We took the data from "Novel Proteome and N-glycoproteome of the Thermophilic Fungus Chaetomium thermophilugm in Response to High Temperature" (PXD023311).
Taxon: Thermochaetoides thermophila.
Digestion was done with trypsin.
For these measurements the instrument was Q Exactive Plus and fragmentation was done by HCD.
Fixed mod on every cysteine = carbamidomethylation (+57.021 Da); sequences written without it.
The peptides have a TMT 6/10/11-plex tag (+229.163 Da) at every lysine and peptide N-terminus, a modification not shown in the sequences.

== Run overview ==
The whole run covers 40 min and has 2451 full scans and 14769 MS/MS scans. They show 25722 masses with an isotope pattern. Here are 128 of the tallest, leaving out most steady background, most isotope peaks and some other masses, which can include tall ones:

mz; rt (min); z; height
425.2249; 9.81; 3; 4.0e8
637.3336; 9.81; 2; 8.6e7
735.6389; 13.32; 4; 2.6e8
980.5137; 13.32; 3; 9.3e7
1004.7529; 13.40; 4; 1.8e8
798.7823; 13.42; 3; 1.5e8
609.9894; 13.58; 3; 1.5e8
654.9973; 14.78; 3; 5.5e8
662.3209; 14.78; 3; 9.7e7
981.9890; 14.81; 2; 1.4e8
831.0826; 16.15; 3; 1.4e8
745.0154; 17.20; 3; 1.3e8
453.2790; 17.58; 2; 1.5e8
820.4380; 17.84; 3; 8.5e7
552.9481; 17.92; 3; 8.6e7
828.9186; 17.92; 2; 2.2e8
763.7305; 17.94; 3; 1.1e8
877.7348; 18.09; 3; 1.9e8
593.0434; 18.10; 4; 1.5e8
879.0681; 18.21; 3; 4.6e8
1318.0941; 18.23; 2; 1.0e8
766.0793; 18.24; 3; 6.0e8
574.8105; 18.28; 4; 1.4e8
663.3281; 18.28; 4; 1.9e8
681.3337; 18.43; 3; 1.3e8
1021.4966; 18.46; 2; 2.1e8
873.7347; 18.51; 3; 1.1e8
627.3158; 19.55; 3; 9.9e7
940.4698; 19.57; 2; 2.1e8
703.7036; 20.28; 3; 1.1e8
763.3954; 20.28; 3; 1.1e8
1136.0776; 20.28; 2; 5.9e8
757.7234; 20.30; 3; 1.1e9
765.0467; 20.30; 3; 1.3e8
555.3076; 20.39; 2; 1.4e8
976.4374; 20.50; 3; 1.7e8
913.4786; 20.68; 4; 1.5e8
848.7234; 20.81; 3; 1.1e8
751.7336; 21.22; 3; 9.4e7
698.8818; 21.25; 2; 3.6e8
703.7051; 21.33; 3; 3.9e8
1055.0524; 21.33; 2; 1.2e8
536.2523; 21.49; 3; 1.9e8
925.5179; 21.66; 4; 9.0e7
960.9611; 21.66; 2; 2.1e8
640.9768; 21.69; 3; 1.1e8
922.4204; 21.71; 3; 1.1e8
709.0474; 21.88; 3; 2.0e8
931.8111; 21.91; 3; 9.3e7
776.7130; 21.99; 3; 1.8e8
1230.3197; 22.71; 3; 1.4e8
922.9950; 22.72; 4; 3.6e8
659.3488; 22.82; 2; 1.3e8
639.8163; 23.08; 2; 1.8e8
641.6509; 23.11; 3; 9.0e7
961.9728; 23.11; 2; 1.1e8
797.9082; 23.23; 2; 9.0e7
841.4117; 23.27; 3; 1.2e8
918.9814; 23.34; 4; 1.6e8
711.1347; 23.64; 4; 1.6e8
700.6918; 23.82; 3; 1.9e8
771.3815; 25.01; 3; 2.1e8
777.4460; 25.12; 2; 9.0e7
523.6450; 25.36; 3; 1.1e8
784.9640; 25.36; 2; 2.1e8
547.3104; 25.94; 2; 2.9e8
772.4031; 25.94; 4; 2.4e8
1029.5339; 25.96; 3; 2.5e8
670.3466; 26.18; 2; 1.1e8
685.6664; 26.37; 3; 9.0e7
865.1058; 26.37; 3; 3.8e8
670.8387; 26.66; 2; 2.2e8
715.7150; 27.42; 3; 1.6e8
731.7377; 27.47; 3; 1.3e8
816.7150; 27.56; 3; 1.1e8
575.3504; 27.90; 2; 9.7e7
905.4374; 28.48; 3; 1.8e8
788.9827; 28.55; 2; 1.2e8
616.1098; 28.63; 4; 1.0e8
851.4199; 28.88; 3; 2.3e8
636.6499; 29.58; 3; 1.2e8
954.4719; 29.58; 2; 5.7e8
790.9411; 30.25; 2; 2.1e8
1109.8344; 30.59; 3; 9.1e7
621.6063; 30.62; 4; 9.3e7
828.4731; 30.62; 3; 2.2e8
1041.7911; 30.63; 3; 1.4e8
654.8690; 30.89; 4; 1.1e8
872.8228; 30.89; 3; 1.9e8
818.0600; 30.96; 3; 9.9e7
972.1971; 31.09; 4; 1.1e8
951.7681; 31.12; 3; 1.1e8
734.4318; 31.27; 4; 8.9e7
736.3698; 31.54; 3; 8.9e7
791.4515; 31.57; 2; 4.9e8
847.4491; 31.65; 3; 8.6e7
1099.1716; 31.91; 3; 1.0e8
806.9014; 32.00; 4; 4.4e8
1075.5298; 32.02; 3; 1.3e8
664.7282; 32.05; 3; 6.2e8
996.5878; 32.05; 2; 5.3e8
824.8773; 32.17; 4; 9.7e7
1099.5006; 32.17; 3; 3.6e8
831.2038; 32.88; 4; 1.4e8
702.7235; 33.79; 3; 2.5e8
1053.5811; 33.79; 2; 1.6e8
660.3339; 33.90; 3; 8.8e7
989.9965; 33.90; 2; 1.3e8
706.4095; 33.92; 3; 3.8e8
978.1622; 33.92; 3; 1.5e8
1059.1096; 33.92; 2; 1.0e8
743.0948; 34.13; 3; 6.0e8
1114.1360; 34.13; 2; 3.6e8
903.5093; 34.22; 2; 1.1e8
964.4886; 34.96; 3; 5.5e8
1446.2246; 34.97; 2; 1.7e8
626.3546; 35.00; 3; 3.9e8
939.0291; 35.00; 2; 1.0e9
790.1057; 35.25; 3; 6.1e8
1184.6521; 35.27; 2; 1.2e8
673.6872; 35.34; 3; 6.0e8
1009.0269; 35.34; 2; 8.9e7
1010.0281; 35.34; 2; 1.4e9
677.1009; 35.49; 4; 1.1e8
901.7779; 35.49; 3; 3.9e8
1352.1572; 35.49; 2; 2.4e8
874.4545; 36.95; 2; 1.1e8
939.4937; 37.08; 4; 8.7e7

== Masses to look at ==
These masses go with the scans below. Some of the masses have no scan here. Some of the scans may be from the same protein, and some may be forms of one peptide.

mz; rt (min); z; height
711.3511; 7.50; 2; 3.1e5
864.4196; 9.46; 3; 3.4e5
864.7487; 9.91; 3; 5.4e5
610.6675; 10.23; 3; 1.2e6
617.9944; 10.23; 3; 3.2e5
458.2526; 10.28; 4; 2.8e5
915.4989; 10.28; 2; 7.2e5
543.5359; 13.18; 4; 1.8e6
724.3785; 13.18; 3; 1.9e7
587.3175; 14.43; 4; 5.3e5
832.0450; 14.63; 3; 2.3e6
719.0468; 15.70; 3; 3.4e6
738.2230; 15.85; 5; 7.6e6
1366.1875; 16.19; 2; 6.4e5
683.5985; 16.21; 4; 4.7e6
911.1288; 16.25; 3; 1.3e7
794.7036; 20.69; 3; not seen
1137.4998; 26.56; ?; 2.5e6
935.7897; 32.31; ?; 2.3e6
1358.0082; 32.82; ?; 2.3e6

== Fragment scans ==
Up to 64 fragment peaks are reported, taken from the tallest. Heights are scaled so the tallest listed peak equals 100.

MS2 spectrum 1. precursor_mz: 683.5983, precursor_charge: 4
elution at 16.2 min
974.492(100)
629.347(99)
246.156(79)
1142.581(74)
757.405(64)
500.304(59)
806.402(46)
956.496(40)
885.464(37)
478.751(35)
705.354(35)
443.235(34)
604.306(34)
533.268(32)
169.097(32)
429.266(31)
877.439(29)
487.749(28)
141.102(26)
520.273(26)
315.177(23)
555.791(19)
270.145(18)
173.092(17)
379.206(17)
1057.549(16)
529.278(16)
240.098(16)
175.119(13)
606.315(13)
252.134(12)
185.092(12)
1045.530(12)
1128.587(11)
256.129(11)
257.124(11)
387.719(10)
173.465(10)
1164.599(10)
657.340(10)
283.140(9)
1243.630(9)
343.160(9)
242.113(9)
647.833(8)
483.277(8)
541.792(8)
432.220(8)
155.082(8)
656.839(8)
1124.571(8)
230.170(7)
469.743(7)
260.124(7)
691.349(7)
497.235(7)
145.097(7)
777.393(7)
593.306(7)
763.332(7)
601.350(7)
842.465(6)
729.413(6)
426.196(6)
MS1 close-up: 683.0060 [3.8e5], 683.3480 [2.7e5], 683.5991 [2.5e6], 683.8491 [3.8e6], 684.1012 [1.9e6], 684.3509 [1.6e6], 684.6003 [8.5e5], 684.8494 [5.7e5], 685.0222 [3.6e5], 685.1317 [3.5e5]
Peaks accounted for: y1 = 175.119, y2 = 246.156, y4 = 432.220, y5 = 533.268, y6 = 604.306, y7 = 705.354, y8 = 806.402, y9 = 877.439, y10 = 974.492, y10^2 = 487.749, y11 = 1045.530, y12 = 1142.581, y13 = 1243.630, b2 = 429.266, b3 = 500.304, b4 = 629.347, b5 = 757.405, b6 = 885.464, b7 = 956.496, b8 = 1057.549, b9 = 1128.587, y12-H2O = 1124.571, b3-NH3 = 483.277, a4 = 601.350, a5 = 729.413, int. PA-CO = 141.102, int. AT-CO = 145.097, int. AT-H2O = 155.082, int. PA = 169.097, int. AT = 173.092, int. TSA-H2O = 242.113, int. ATP-H2O = 252.134, int. QQ = 257.124, int. TSA = 260.124, int. ATP = 270.145, intact tag = 230.170
Candidate: AQAEQQATATTSATPAPATTATADAR
Probability correct: 99%

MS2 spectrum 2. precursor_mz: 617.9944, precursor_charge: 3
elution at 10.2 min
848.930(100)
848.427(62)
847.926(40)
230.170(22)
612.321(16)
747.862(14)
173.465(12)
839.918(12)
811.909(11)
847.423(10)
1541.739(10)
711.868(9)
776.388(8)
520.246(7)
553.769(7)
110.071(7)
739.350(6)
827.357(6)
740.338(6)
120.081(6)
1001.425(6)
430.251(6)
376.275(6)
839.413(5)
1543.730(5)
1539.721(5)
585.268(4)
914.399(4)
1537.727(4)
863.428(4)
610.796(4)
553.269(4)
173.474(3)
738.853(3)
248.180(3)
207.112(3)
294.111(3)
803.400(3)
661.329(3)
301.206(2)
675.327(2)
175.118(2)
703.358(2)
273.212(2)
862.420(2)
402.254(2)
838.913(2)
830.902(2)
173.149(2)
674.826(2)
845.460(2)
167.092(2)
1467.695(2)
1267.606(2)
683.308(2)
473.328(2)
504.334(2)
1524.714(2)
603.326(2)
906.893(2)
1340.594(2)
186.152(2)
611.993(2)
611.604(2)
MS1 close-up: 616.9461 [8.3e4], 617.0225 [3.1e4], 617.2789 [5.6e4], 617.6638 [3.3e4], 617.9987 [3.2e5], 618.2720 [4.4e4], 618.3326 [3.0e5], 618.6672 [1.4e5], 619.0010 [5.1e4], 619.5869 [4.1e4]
Peaks accounted for: -
Candidate: none found

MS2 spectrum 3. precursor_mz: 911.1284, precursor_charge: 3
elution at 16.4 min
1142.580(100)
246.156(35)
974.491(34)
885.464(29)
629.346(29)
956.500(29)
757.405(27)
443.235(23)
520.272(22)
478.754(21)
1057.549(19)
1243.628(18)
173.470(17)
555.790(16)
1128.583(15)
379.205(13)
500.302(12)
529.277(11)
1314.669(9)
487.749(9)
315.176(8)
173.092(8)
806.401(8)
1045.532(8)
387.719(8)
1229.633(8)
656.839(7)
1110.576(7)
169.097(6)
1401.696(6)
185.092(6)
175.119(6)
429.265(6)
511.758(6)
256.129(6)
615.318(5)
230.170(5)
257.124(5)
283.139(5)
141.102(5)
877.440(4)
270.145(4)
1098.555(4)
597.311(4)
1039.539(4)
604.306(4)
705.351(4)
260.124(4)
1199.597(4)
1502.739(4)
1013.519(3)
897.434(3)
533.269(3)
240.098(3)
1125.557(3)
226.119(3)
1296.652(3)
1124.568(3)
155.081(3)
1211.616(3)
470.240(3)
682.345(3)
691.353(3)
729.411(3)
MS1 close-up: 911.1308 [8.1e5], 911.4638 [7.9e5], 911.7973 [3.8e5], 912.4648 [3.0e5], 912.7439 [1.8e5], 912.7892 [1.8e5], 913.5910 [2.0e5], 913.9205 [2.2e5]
The same neutral mass as scan 1, in a different charge state and at about the same time. Recurring here: that scan's y7, y8, y9, y10, y10^2, y11, y12 and y13.
Peaks accounted for: y1 = 175.119, y2 = 246.156, y5 = 533.269, y6 = 604.306, y7 = 705.351, y8 = 806.401, y9 = 877.440, y10 = 974.491, y10^2 = 487.749, y11 = 1045.532, y12 = 1142.580, y13 = 1243.628, y14 = 1314.669, y15 = 1401.696, y16 = 1502.739, b2 = 429.265, b3 = 500.302, b4 = 629.346, b5 = 757.405, b6 = 885.464, b7 = 956.500, b8 = 1057.549, b9 = 1128.583, b10 = 1229.633, y12-H2O = 1124.568, y12-NH3 = 1125.557, y14-H2O = 1296.652, b8-H2O = 1039.539, b9-H2O = 1110.576, b10-H2O = 1211.616, a5 = 729.411, int. PA-CO = 141.102, int. AT-H2O = 155.081, int. PA = 169.097, int. AT = 173.092, int. QQ = 257.124, int. TSA = 260.124, int. ATP = 270.145, intact tag = 230.170
Candidate: AQAEQQATATTSATPAPATTATADAR
Probability correct: 99%

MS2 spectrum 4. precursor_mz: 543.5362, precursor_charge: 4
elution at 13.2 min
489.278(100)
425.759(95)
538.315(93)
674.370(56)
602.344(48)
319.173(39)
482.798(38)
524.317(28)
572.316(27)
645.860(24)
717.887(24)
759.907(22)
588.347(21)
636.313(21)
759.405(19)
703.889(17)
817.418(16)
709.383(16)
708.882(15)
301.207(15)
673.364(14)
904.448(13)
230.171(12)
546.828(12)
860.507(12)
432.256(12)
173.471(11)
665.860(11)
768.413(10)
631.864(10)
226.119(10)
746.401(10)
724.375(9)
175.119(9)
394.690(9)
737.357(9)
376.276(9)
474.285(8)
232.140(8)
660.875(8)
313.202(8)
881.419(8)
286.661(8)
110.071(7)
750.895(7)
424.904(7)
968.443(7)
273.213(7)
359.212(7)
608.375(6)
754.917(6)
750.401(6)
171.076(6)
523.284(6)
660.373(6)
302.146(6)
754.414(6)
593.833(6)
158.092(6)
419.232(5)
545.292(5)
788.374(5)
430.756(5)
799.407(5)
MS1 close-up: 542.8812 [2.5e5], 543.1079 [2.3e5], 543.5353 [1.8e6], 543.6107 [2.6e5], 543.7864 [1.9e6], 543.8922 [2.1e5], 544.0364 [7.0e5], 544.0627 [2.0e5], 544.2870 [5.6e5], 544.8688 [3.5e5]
Peaks accounted for: y1 = 175.119, y2 = 232.140, y3 = 319.173, y4 = 432.256, y5 = 489.278, y6 = 636.313, y7 = 737.357, y9 = 881.419, y10 = 968.443, b1 = 301.207, b4^2 = 313.202, b7^2 = 425.759, b8^2 = 474.285, b9^2 = 538.315, b10^2 = 602.344, b11^2 = 645.860, b12^2 = 674.370, b13^2 = 717.887, b14^2 = 768.413, y1-NH3 = 158.092, y3-NH3 = 302.146, y6-CH4SO = 572.316, y7-CH4SO = 673.364, y9-CH4SO = 817.418, y10-CH4SO = 904.448, b4-NH3 = 608.375, b10-NH3^2 = 593.833, b12-NH3^2 = 665.860, b13-H2O^2 = 708.882, b14-H2O^2 = 759.405, a1 = 273.213, parent^3 = 724.375, int. PQ = 226.119, intact tag = 230.171, b13-H2O^2 13C = 709.383, b14-H2O^2 13C = 759.907
Candidate: APARPAGPQQSGSTM(ox)GLSGR
Probability correct: 99%

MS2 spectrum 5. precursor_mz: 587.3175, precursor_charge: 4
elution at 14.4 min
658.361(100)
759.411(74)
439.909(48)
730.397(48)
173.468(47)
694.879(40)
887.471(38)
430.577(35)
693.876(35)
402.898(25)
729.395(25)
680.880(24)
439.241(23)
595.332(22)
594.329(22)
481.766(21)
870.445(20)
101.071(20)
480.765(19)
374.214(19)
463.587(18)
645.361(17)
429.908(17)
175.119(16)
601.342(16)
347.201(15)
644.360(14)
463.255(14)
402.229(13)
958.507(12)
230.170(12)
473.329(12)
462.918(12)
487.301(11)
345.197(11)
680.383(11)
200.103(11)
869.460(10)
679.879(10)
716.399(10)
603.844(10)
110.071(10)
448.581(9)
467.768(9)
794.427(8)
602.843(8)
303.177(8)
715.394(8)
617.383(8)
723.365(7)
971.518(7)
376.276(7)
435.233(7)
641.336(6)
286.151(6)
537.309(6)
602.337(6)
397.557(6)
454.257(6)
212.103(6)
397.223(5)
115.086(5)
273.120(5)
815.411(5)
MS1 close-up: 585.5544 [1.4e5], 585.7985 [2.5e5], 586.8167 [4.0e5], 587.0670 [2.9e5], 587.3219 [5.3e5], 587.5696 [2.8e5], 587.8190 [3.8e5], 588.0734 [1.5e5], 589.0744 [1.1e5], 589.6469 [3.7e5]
Peaks accounted for: y1 = 175.119, y2 = 303.177, y3 = 374.214, y4 = 487.301, y5 = 601.342, y6 = 658.361, y7 = 759.411, y8 = 887.471, y9 = 958.507, b1 = 345.197, b7^2 = 480.765, b8^2 = 537.309, b10^2 = 594.329, b11^3 = 439.241, b12^2 = 693.876, b12^3 = 462.918, b13^2 = 729.395, y2-NH3 = 286.151, y6-NH3 = 641.336, y8-H2O = 869.460, y8-NH3 = 870.445, y8-H2O^2 = 435.233, int. QA = 200.103, int. TGN = 273.120, Imm-Q = 101.071, Imm-H = 110.071, intact tag = 230.170, b12^3 13C = 463.255, b12^3 13C2 = 463.587
Candidate: N(deam)GRPAPHLGGQAAQTGNLAQR picked at isotope +2
Probability correct: 90%

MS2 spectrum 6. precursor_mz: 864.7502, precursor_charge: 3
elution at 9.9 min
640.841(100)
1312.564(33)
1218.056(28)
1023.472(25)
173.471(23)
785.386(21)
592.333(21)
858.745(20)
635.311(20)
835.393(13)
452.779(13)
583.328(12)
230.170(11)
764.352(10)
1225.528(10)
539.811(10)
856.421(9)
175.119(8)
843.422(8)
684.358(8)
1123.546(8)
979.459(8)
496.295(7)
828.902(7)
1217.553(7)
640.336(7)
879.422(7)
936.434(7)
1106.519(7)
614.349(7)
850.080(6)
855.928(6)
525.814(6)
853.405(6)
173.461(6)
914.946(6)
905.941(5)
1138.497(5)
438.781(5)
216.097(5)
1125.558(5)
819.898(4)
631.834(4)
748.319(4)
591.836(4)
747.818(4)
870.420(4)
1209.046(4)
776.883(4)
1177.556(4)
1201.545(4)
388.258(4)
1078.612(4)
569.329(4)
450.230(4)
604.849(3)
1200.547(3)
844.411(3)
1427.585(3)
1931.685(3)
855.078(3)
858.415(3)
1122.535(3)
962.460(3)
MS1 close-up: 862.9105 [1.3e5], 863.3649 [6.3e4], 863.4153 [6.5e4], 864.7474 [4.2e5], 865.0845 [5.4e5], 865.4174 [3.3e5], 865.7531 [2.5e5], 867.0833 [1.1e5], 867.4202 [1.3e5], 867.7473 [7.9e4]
Peaks accounted for: y1 = 175.119, y4 = 450.230, y6 = 635.311, y7 = 764.352, y8 = 835.393, y9 = 936.434, y10 = 1023.472, y11 = 1138.497, y12 = 1225.528, y13 = 1312.564, y14 = 1427.585, b3^2 = 388.258, b4^2 = 452.779, b5^2 = 496.295, b6 = 1078.612, b6^2 = 539.811, b7^2 = 583.328, b8^2 = 640.841, b9^2 = 684.358, b11^2 = 785.386, b12^2 = 828.902, b13^2 = 879.422, b14^2 = 914.946, b15^2 = 979.459, b8-H2O^2 = 631.834, b12-H2O^2 = 819.898, b13-H2O^2 = 870.420, b14-H2O^2 = 905.941, b18-H2O^2 = 1106.519, b20-H2O^2 = 1200.547, parent-H2O^3 = 858.745, int. QS = 216.097, intact tag = 230.170
Candidate: TKSESSSN(deam)SSDSTAEGQSTSR
Probability correct: 99%

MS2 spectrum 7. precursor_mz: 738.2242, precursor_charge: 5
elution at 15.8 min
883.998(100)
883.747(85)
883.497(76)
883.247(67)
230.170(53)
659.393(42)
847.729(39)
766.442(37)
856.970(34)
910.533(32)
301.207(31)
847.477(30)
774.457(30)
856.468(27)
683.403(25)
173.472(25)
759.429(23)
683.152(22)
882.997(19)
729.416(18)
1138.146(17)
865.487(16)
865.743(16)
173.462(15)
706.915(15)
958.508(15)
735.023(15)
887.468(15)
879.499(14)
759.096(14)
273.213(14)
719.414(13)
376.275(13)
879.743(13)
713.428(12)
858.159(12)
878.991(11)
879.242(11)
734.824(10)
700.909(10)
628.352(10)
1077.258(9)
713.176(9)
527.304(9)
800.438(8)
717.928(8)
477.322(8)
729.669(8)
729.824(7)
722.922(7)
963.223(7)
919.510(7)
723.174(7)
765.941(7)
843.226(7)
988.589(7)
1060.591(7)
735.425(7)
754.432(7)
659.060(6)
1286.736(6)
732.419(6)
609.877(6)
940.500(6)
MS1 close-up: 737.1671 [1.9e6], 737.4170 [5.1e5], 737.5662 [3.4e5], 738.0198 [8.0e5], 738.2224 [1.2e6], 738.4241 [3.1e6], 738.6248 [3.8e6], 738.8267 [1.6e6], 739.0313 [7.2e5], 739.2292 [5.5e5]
Peaks accounted for: y1 = 376.275, y2 = 477.322, y5 = 774.457, y7^2 = 609.877, y10^2 = 766.442, y12^2 = 988.589, y12^3 = 659.393, y15^2 = 1138.146, y15^3 = 759.096, y17^3 = 910.533, y19^3 = 963.223, b1 = 301.207, b3 = 527.304, b4 = 628.352, b6 = 800.438, b7 = 887.468, b8 = 958.508, b10^2 = 706.915, b13^2 = 856.468, b15^3 = 719.414, b8-H2O = 940.500, a1 = 273.213, parent-NH3^5 = 734.824, int. PKPSD = 754.432, intact tag = 230.170, parent-NH3^5 13C = 735.023, y15^3 13C = 759.429, b13^2 13C = 856.970
Candidate: APETTASAPKPSDSKPSESKPAETK
Probability correct: 99%

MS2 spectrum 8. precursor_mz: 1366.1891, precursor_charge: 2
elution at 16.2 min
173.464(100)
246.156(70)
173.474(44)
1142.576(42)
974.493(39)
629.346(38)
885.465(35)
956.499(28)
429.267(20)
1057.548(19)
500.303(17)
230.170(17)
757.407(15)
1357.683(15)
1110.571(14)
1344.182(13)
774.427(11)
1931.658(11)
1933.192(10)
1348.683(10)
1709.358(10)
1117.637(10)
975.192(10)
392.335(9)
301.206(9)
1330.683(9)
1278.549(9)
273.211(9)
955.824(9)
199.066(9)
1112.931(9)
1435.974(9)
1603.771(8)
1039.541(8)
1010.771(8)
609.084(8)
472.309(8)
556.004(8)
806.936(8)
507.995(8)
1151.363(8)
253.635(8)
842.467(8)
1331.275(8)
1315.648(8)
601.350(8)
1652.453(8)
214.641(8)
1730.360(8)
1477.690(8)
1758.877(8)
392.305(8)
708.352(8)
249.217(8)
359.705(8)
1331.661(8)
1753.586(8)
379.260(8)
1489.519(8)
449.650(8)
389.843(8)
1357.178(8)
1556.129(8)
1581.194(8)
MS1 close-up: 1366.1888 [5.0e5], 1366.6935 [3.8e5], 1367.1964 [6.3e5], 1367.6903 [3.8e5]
The same neutral mass as scan 3, at another charge and at about the same time. The peaks in common include that scan's b4, b5, b6, b7, b8, y2, y10 and y12.
Peaks accounted for: y2 = 246.156, y10 = 974.493, y12 = 1142.576, b1 = 301.206, b2 = 429.267, b3 = 500.303, b4 = 629.346, b5 = 757.407, b6 = 885.465, b7 = 956.499, b8 = 1057.548, b11 = 1330.683, b8-H2O = 1039.541, b9-H2O = 1110.571, a1 = 273.211, a3 = 472.309, a4 = 601.350, parent-H2O^2 = 1357.178, parent-NH3^2 = 1357.683, intact tag = 230.170
Candidate: AQAEQQATATTSATPAPATTATADAR
Probability correct: 99%

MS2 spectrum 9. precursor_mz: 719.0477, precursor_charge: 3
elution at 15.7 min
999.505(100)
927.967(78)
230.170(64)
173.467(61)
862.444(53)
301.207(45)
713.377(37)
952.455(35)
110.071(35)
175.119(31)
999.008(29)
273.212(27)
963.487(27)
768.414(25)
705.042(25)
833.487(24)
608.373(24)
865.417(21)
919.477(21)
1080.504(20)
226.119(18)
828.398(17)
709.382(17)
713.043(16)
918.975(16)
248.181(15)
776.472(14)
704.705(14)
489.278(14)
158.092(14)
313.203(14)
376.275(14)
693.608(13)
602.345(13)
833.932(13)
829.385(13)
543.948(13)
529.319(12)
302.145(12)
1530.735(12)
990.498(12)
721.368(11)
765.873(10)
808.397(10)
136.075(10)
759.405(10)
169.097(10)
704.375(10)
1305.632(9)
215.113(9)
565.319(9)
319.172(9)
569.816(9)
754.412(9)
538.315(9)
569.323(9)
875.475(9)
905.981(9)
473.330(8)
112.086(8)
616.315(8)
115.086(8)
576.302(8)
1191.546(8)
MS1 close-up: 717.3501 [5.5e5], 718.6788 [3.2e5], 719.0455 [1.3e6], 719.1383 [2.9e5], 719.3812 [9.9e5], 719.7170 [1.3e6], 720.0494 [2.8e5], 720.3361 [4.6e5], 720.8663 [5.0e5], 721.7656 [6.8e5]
Relative to scan 4, the neutral mass is about 15.99 Da lighter. Recurring here: that scan's b1, b4^2, b9^2, b10^2, b14^2, y1, y3 and y5. Shifted by that mass: scan 4's y7 to 721.368, y9 to 865.417, y10 to 952.455.
Peaks accounted for: y1 = 175.119, y3 = 319.172, y5 = 489.278, y7 = 721.368, y8 = 808.397, y9 = 865.417, y10 = 952.455, y11 = 1080.504, y13 = 1305.632, y16 = 1530.735, y16^2 = 765.873, y19^2 = 927.967, b1 = 301.207, b4^2 = 313.203, b9^2 = 538.315, b10^2 = 602.345, b14^2 = 768.414, b15^2 = 833.932, b16^2 = 862.444, b17^2 = 918.975, y1-NH3 = 158.092, y2-NH3 = 215.113, y3-NH3 = 302.145, y12-NH3 = 1191.546, b4-NH3 = 608.373, b6-NH3 = 776.472, b7-NH3 = 833.487, b13-NH3^2 = 709.382, b14-H2O^2 = 759.405, a1 = 273.212, parent-H2O^3 = 713.043, parent-NH3^3 = 713.377, int. PA = 169.097, int. PQ = 226.119, Imm-R-NH3 = 112.086, intact tag = 230.170, b17^2 13C = 919.477
Candidate: APARPAGPQQSGSTMGLSGR
Probability correct: 99%

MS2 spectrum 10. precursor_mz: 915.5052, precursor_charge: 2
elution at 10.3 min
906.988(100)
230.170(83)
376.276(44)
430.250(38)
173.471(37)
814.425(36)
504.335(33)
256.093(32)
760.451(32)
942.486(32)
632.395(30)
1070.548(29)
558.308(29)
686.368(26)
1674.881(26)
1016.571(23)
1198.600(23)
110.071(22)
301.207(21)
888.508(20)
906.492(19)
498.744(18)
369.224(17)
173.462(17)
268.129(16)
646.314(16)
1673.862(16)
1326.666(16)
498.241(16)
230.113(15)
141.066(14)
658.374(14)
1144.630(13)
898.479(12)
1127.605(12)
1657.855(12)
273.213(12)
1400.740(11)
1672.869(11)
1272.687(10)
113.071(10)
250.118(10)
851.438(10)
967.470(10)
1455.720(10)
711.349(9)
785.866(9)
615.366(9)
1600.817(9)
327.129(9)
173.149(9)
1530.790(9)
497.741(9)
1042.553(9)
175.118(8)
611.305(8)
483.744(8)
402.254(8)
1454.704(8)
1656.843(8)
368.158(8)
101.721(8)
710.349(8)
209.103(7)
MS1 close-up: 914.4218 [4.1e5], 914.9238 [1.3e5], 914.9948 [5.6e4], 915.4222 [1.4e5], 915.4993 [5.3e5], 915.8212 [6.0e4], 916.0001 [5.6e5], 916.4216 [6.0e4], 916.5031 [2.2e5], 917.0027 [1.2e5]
Peaks accounted for: y1 = 376.276, y2 = 504.335, y3 = 632.395, y4 = 760.451, y5 = 888.508, y6 = 1016.571, y7 = 1144.630, y8 = 1272.687, y9 = 1400.740, b1 = 301.207, b2 = 430.250, b3 = 558.308, b4 = 686.368, b5 = 814.425, b6 = 942.486, b7 = 1070.548, b8 = 1198.600, b9 = 1326.666, b10 = 1454.704, y3-NH3 = 615.366, y7-NH3 = 1127.605, a1 = 273.213, a2 = 402.254, a4 = 658.374, a7 = 1042.553, parent-H2O^2 = 906.492, parent-NH3^2 = 906.988, intact tag = 230.170, b10 13C = 1455.720
Candidate: AEQQQQQQQQK
Probability correct: 90%

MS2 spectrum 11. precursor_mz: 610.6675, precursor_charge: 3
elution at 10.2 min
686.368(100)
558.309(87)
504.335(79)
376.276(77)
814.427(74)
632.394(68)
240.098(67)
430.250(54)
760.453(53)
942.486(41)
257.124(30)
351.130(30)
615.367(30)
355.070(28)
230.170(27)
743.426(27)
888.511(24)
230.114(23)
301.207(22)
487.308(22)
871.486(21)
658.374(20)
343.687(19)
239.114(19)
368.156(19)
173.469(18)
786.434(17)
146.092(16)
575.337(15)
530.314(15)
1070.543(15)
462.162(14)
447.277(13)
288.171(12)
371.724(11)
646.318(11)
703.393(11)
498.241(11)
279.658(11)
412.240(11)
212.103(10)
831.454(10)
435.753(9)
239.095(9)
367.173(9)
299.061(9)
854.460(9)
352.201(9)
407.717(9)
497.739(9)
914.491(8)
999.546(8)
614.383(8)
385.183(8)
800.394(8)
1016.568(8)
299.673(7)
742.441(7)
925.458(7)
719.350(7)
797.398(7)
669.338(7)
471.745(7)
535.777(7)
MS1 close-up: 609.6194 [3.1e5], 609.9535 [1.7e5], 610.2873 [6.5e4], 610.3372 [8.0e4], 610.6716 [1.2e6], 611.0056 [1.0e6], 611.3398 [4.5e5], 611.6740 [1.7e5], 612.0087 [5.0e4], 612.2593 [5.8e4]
Same neutral mass as scan 10, at another charge and at about the same time. Recurring here: that scan's b6, b7, y1, y2, y3, y4, y5 and y6.
Peaks accounted for: y1 = 376.276, y2 = 504.335, y3 = 632.394, y4 = 760.453, y5 = 888.511, y6 = 1016.568, b1 = 301.207, b2 = 430.250, b3 = 558.309, b4 = 686.368, b5 = 814.427, b6 = 942.486, b7 = 1070.543, y2-NH3 = 487.308, y3-H2O = 614.383, y3-NH3 = 615.367, y4-H2O = 742.441, y4-NH3 = 743.426, y5-NH3 = 871.486, y6-NH3 = 999.546, b2-H2O = 412.240, b4-NH3 = 669.338, b5-NH3 = 797.398, b6-NH3 = 925.458, a3 = 530.314, a4 = 658.374, a5 = 786.434, a6 = 914.491, int. QQ = 257.124, int. QQQ = 385.183, intact tag = 230.170
Candidate: AEQQQQQQQQK
Probability correct: 99%

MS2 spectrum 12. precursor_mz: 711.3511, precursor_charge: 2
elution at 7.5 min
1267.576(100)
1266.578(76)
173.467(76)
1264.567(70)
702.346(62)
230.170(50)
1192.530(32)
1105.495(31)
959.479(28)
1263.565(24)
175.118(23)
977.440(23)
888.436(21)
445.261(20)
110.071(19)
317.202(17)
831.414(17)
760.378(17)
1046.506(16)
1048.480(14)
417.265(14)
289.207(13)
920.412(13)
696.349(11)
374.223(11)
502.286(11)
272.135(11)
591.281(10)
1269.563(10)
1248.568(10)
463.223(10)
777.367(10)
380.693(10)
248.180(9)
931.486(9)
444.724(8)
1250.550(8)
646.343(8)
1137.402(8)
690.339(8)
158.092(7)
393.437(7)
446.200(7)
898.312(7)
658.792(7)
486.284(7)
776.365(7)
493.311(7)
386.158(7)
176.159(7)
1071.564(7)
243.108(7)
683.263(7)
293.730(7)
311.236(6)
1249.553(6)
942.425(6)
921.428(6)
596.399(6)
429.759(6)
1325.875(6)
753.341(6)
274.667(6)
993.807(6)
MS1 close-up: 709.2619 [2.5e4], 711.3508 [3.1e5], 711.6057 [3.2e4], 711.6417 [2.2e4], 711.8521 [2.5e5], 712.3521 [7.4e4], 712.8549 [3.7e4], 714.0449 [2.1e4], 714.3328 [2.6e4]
Peaks accounted for: y1 = 175.118, y5 = 463.223, y7 = 591.281, y10 = 776.365, y12 = 920.412, y13 = 977.440, y14 = 1048.480, y15 = 1105.495, b1 = 317.202, b2 = 374.223, b3 = 445.261, b4 = 502.286, b6 = 646.343, b8 = 760.378, b9 = 831.414, b10 = 888.436, b11 = 959.479, b12 = 1046.506, y1-NH3 = 158.092, y3-NH3 = 272.135, y5-NH3 = 446.200, a1 = 289.207, a3 = 417.265, parent-H2O^2 = 702.346, int. GAGG = 243.108, intact tag = 230.170
Candidate: SGAGGSGGAGASSGGR
Probability correct: 99%

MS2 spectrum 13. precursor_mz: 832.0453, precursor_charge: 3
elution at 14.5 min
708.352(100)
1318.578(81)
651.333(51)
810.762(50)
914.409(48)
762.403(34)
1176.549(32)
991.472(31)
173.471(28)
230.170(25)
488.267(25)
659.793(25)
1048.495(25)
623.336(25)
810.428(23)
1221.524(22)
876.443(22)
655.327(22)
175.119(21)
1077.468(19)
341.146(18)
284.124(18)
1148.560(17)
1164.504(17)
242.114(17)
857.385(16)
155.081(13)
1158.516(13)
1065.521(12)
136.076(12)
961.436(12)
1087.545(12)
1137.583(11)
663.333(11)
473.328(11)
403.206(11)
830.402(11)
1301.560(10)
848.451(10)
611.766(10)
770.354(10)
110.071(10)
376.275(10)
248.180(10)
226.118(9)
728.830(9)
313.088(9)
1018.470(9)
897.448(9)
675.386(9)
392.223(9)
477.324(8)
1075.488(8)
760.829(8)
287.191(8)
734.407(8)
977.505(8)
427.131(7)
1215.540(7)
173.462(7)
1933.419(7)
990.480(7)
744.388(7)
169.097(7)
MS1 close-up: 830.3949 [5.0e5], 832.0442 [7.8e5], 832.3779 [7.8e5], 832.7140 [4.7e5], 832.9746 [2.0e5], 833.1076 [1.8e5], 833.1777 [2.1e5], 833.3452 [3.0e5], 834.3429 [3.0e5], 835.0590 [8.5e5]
Peaks accounted for: y1 = 175.119, y5 = 655.327, y6 = 770.354, y7 = 857.385, y8 = 914.409, y9 = 1077.468, y10 = 1164.504, y11 = 1221.524, y12 = 1318.578, y12^2 = 659.793, b1 = 287.191, b4 = 488.267, b5 = 651.333, b6 = 708.352, b8 = 876.443, b9 = 991.472, b10 = 1048.495, b11 = 1176.549, y12-NH3 = 1301.560, a5 = 623.336, a8 = 848.451, a11 = 1148.560, int. GP = 155.081, int. PA = 169.097, int. QP = 226.118, int. PGS = 242.114, int. PAD = 284.124, int. GPAD = 341.146, Imm-H = 110.071, Imm-Y = 136.076, intact tag = 230.170
Candidate: GGSGYGPADGQPGSYGSDNTQHR
Probability correct: 99%

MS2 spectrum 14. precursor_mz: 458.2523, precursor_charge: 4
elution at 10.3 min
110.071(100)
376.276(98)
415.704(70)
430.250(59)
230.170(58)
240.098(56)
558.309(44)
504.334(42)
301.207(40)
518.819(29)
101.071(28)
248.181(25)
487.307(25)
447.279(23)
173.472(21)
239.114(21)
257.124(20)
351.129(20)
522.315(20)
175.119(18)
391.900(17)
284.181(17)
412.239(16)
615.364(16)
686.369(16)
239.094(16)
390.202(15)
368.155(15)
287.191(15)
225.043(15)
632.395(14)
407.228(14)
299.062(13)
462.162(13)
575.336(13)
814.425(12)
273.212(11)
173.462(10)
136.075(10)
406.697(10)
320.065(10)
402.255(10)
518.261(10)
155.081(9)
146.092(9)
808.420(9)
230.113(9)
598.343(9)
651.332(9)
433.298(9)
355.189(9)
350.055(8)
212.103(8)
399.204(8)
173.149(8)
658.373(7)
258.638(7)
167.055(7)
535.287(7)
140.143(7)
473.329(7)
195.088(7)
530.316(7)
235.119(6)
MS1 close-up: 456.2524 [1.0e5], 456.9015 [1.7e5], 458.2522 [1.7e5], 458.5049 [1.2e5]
The same neutral mass as scan 11, in a different charge state and at about the same time. Shared peaks include that scan's b1, b2, b3, b4, b5, y1, y2 and y3.
Peaks accounted for: y1 = 376.276, y2 = 504.334, y3 = 632.395, b1 = 301.207, b2 = 430.250, b3 = 558.309, b4 = 686.369, b5 = 814.425, y2-NH3 = 487.307, y3-NH3 = 615.364, b2-H2O = 412.239, a1 = 273.212, a2 = 402.255, a3 = 530.316, a4 = 658.373, Imm-Q = 101.071, intact tag = 230.170
Candidate: AEQQQQQQQQK
Probability correct: 99%

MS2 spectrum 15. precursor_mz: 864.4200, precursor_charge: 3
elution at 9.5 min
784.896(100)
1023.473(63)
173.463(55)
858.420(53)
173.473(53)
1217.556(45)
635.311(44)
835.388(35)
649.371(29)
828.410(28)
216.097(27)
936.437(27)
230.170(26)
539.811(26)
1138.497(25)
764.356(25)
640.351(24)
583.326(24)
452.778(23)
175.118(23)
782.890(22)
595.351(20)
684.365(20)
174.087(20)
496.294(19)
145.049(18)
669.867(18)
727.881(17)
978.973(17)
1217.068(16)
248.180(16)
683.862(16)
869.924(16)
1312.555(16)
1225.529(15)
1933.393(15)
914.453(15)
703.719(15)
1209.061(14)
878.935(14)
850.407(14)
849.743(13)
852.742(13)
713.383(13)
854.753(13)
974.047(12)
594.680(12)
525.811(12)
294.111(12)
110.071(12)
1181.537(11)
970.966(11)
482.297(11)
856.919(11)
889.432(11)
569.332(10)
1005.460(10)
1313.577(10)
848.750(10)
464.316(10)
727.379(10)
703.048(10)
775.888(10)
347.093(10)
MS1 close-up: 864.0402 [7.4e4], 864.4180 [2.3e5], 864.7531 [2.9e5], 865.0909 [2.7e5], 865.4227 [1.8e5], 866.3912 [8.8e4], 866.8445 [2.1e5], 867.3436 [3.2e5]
Relative to scan 6, the neutral mass is about 0.99 Da lighter. Shared peaks include scan 6's y6, y7, y8, y9, y10, y11, y12 and y13. Shifted by that mass, divided by the ion's charge: that scan's b8^2 to 640.351, b9^2 to 683.862, b11^2 to 784.896, b12^2 to 828.410, b13^2 to 878.935.
Peaks accounted for: y1 = 175.118, y6 = 635.311, y7 = 764.356, y8 = 835.388, y9 = 936.437, y10 = 1023.473, y11 = 1138.497, y12 = 1225.529, y13 = 1312.555, b4^2 = 452.778, b5^2 = 496.294, b6^2 = 539.811, b7^2 = 583.326, b8^2 = 640.351, b9^2 = 683.862, b10^2 = 727.379, b11^2 = 784.896, b12^2 = 828.410, b13^2 = 878.935, b14^2 = 914.453, b15^2 = 978.973, b20^2 = 1209.061, y10-H2O = 1005.460, b11-H2O^2 = 775.888, b13-H2O^2 = 869.924, parent-H2O^3 = 858.420, int. QS = 216.097, intact tag = 230.170, b9^2 13C = 684.365, b10^2 13C = 727.881
Candidate: TKSESSSNSSDSTAEGQSTSR
Probability correct: 99%

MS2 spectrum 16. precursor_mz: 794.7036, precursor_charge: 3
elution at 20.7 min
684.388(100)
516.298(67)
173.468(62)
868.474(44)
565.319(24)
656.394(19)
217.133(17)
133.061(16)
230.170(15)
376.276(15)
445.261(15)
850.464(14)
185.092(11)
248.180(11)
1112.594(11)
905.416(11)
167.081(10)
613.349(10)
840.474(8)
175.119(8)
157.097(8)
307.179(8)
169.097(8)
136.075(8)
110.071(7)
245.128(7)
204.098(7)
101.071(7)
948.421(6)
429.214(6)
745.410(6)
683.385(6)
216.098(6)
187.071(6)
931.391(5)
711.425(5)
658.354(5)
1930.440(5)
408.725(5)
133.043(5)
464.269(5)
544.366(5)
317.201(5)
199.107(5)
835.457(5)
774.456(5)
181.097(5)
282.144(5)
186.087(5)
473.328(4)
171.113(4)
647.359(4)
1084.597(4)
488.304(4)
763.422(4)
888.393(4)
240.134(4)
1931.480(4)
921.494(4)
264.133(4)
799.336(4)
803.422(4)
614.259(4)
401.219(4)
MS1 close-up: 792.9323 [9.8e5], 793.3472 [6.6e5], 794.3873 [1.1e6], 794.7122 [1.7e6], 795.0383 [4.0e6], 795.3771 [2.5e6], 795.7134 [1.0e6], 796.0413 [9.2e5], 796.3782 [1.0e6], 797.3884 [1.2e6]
Peaks accounted for: -
Candidate: unidentified

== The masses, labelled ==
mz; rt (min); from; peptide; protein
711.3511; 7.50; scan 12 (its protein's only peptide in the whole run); SGAGGSGGAGASSGGR; Eukaryotic translation initiation factor 3 subunit F (G0SDJ3) (rests on one peptide)
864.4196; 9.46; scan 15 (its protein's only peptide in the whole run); TKSESSSNSSDSTAEGQSTSR; O-methyltransferase C-terminal domain-containing protein (G0S1L6) (rests on one peptide)
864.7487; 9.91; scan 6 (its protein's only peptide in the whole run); TKSESSSN(deam)SSDSTAEGQSTSR; O-methyltransferase C-terminal domain-containing protein (G0S1L6) (rests on one peptide)
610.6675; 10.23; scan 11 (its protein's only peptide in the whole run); AEQQQQQQQQK; Heat shock protein 70-like protein (G0S1X9) (rests on one peptide)
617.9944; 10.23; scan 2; unknown; -
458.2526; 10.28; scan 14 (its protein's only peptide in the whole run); AEQQQQQQQQK; Heat shock protein 70-like protein (G0S1X9) (rests on one peptide)
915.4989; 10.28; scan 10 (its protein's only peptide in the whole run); AEQQQQQQQQK; Heat shock protein 70-like protein (G0S1X9) (rests on one peptide)
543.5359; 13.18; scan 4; APARPAGPQQSGSTM(ox)GLSGR; LsmAD domain-containing protein (G0S224)
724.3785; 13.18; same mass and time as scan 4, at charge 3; APARPAGPQQSGSTM(ox)GLSGR; LsmAD domain-containing protein (G0S224)
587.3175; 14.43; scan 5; N(deam)GRPAPHLGGQAAQTGNLAQR picked at isotope +2; LsmAD domain-containing protein (G0S224)
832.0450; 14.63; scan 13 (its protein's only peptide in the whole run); GGSGYGPADGQPGSYGSDNTQHR; Putative GTPase-activating protein (G0S0C4) (rests on one peptide)
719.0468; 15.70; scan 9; APARPAGPQQSGSTMGLSGR; LsmAD domain-containing protein (G0S224)
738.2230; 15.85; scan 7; APETTASAPKPSDSKPSESKPAETK; LsmAD domain-containing protein (G0S224)
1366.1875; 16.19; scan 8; AQAEQQATATTSATPAPATTATADAR; LsmAD domain-containing protein (G0S224)
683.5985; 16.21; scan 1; AQAEQQATATTSATPAPATTATADAR; LsmAD domain-containing protein (G0S224)
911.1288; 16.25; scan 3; AQAEQQATATTSATPAPATTATADAR; LsmAD domain-containing protein (G0S224)
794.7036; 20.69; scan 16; unknown; -
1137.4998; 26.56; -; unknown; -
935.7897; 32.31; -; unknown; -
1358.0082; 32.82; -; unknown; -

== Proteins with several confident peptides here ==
- Scans 1, 3, 4, 5, 7, 8 and 9: 4 peptides of LsmAD domain-containing protein (CTHT_0015730, G0S224, Chaetomium thermophilum). These scans cover residues 410-434, 594-639 and 658-678 of its 1092 residues.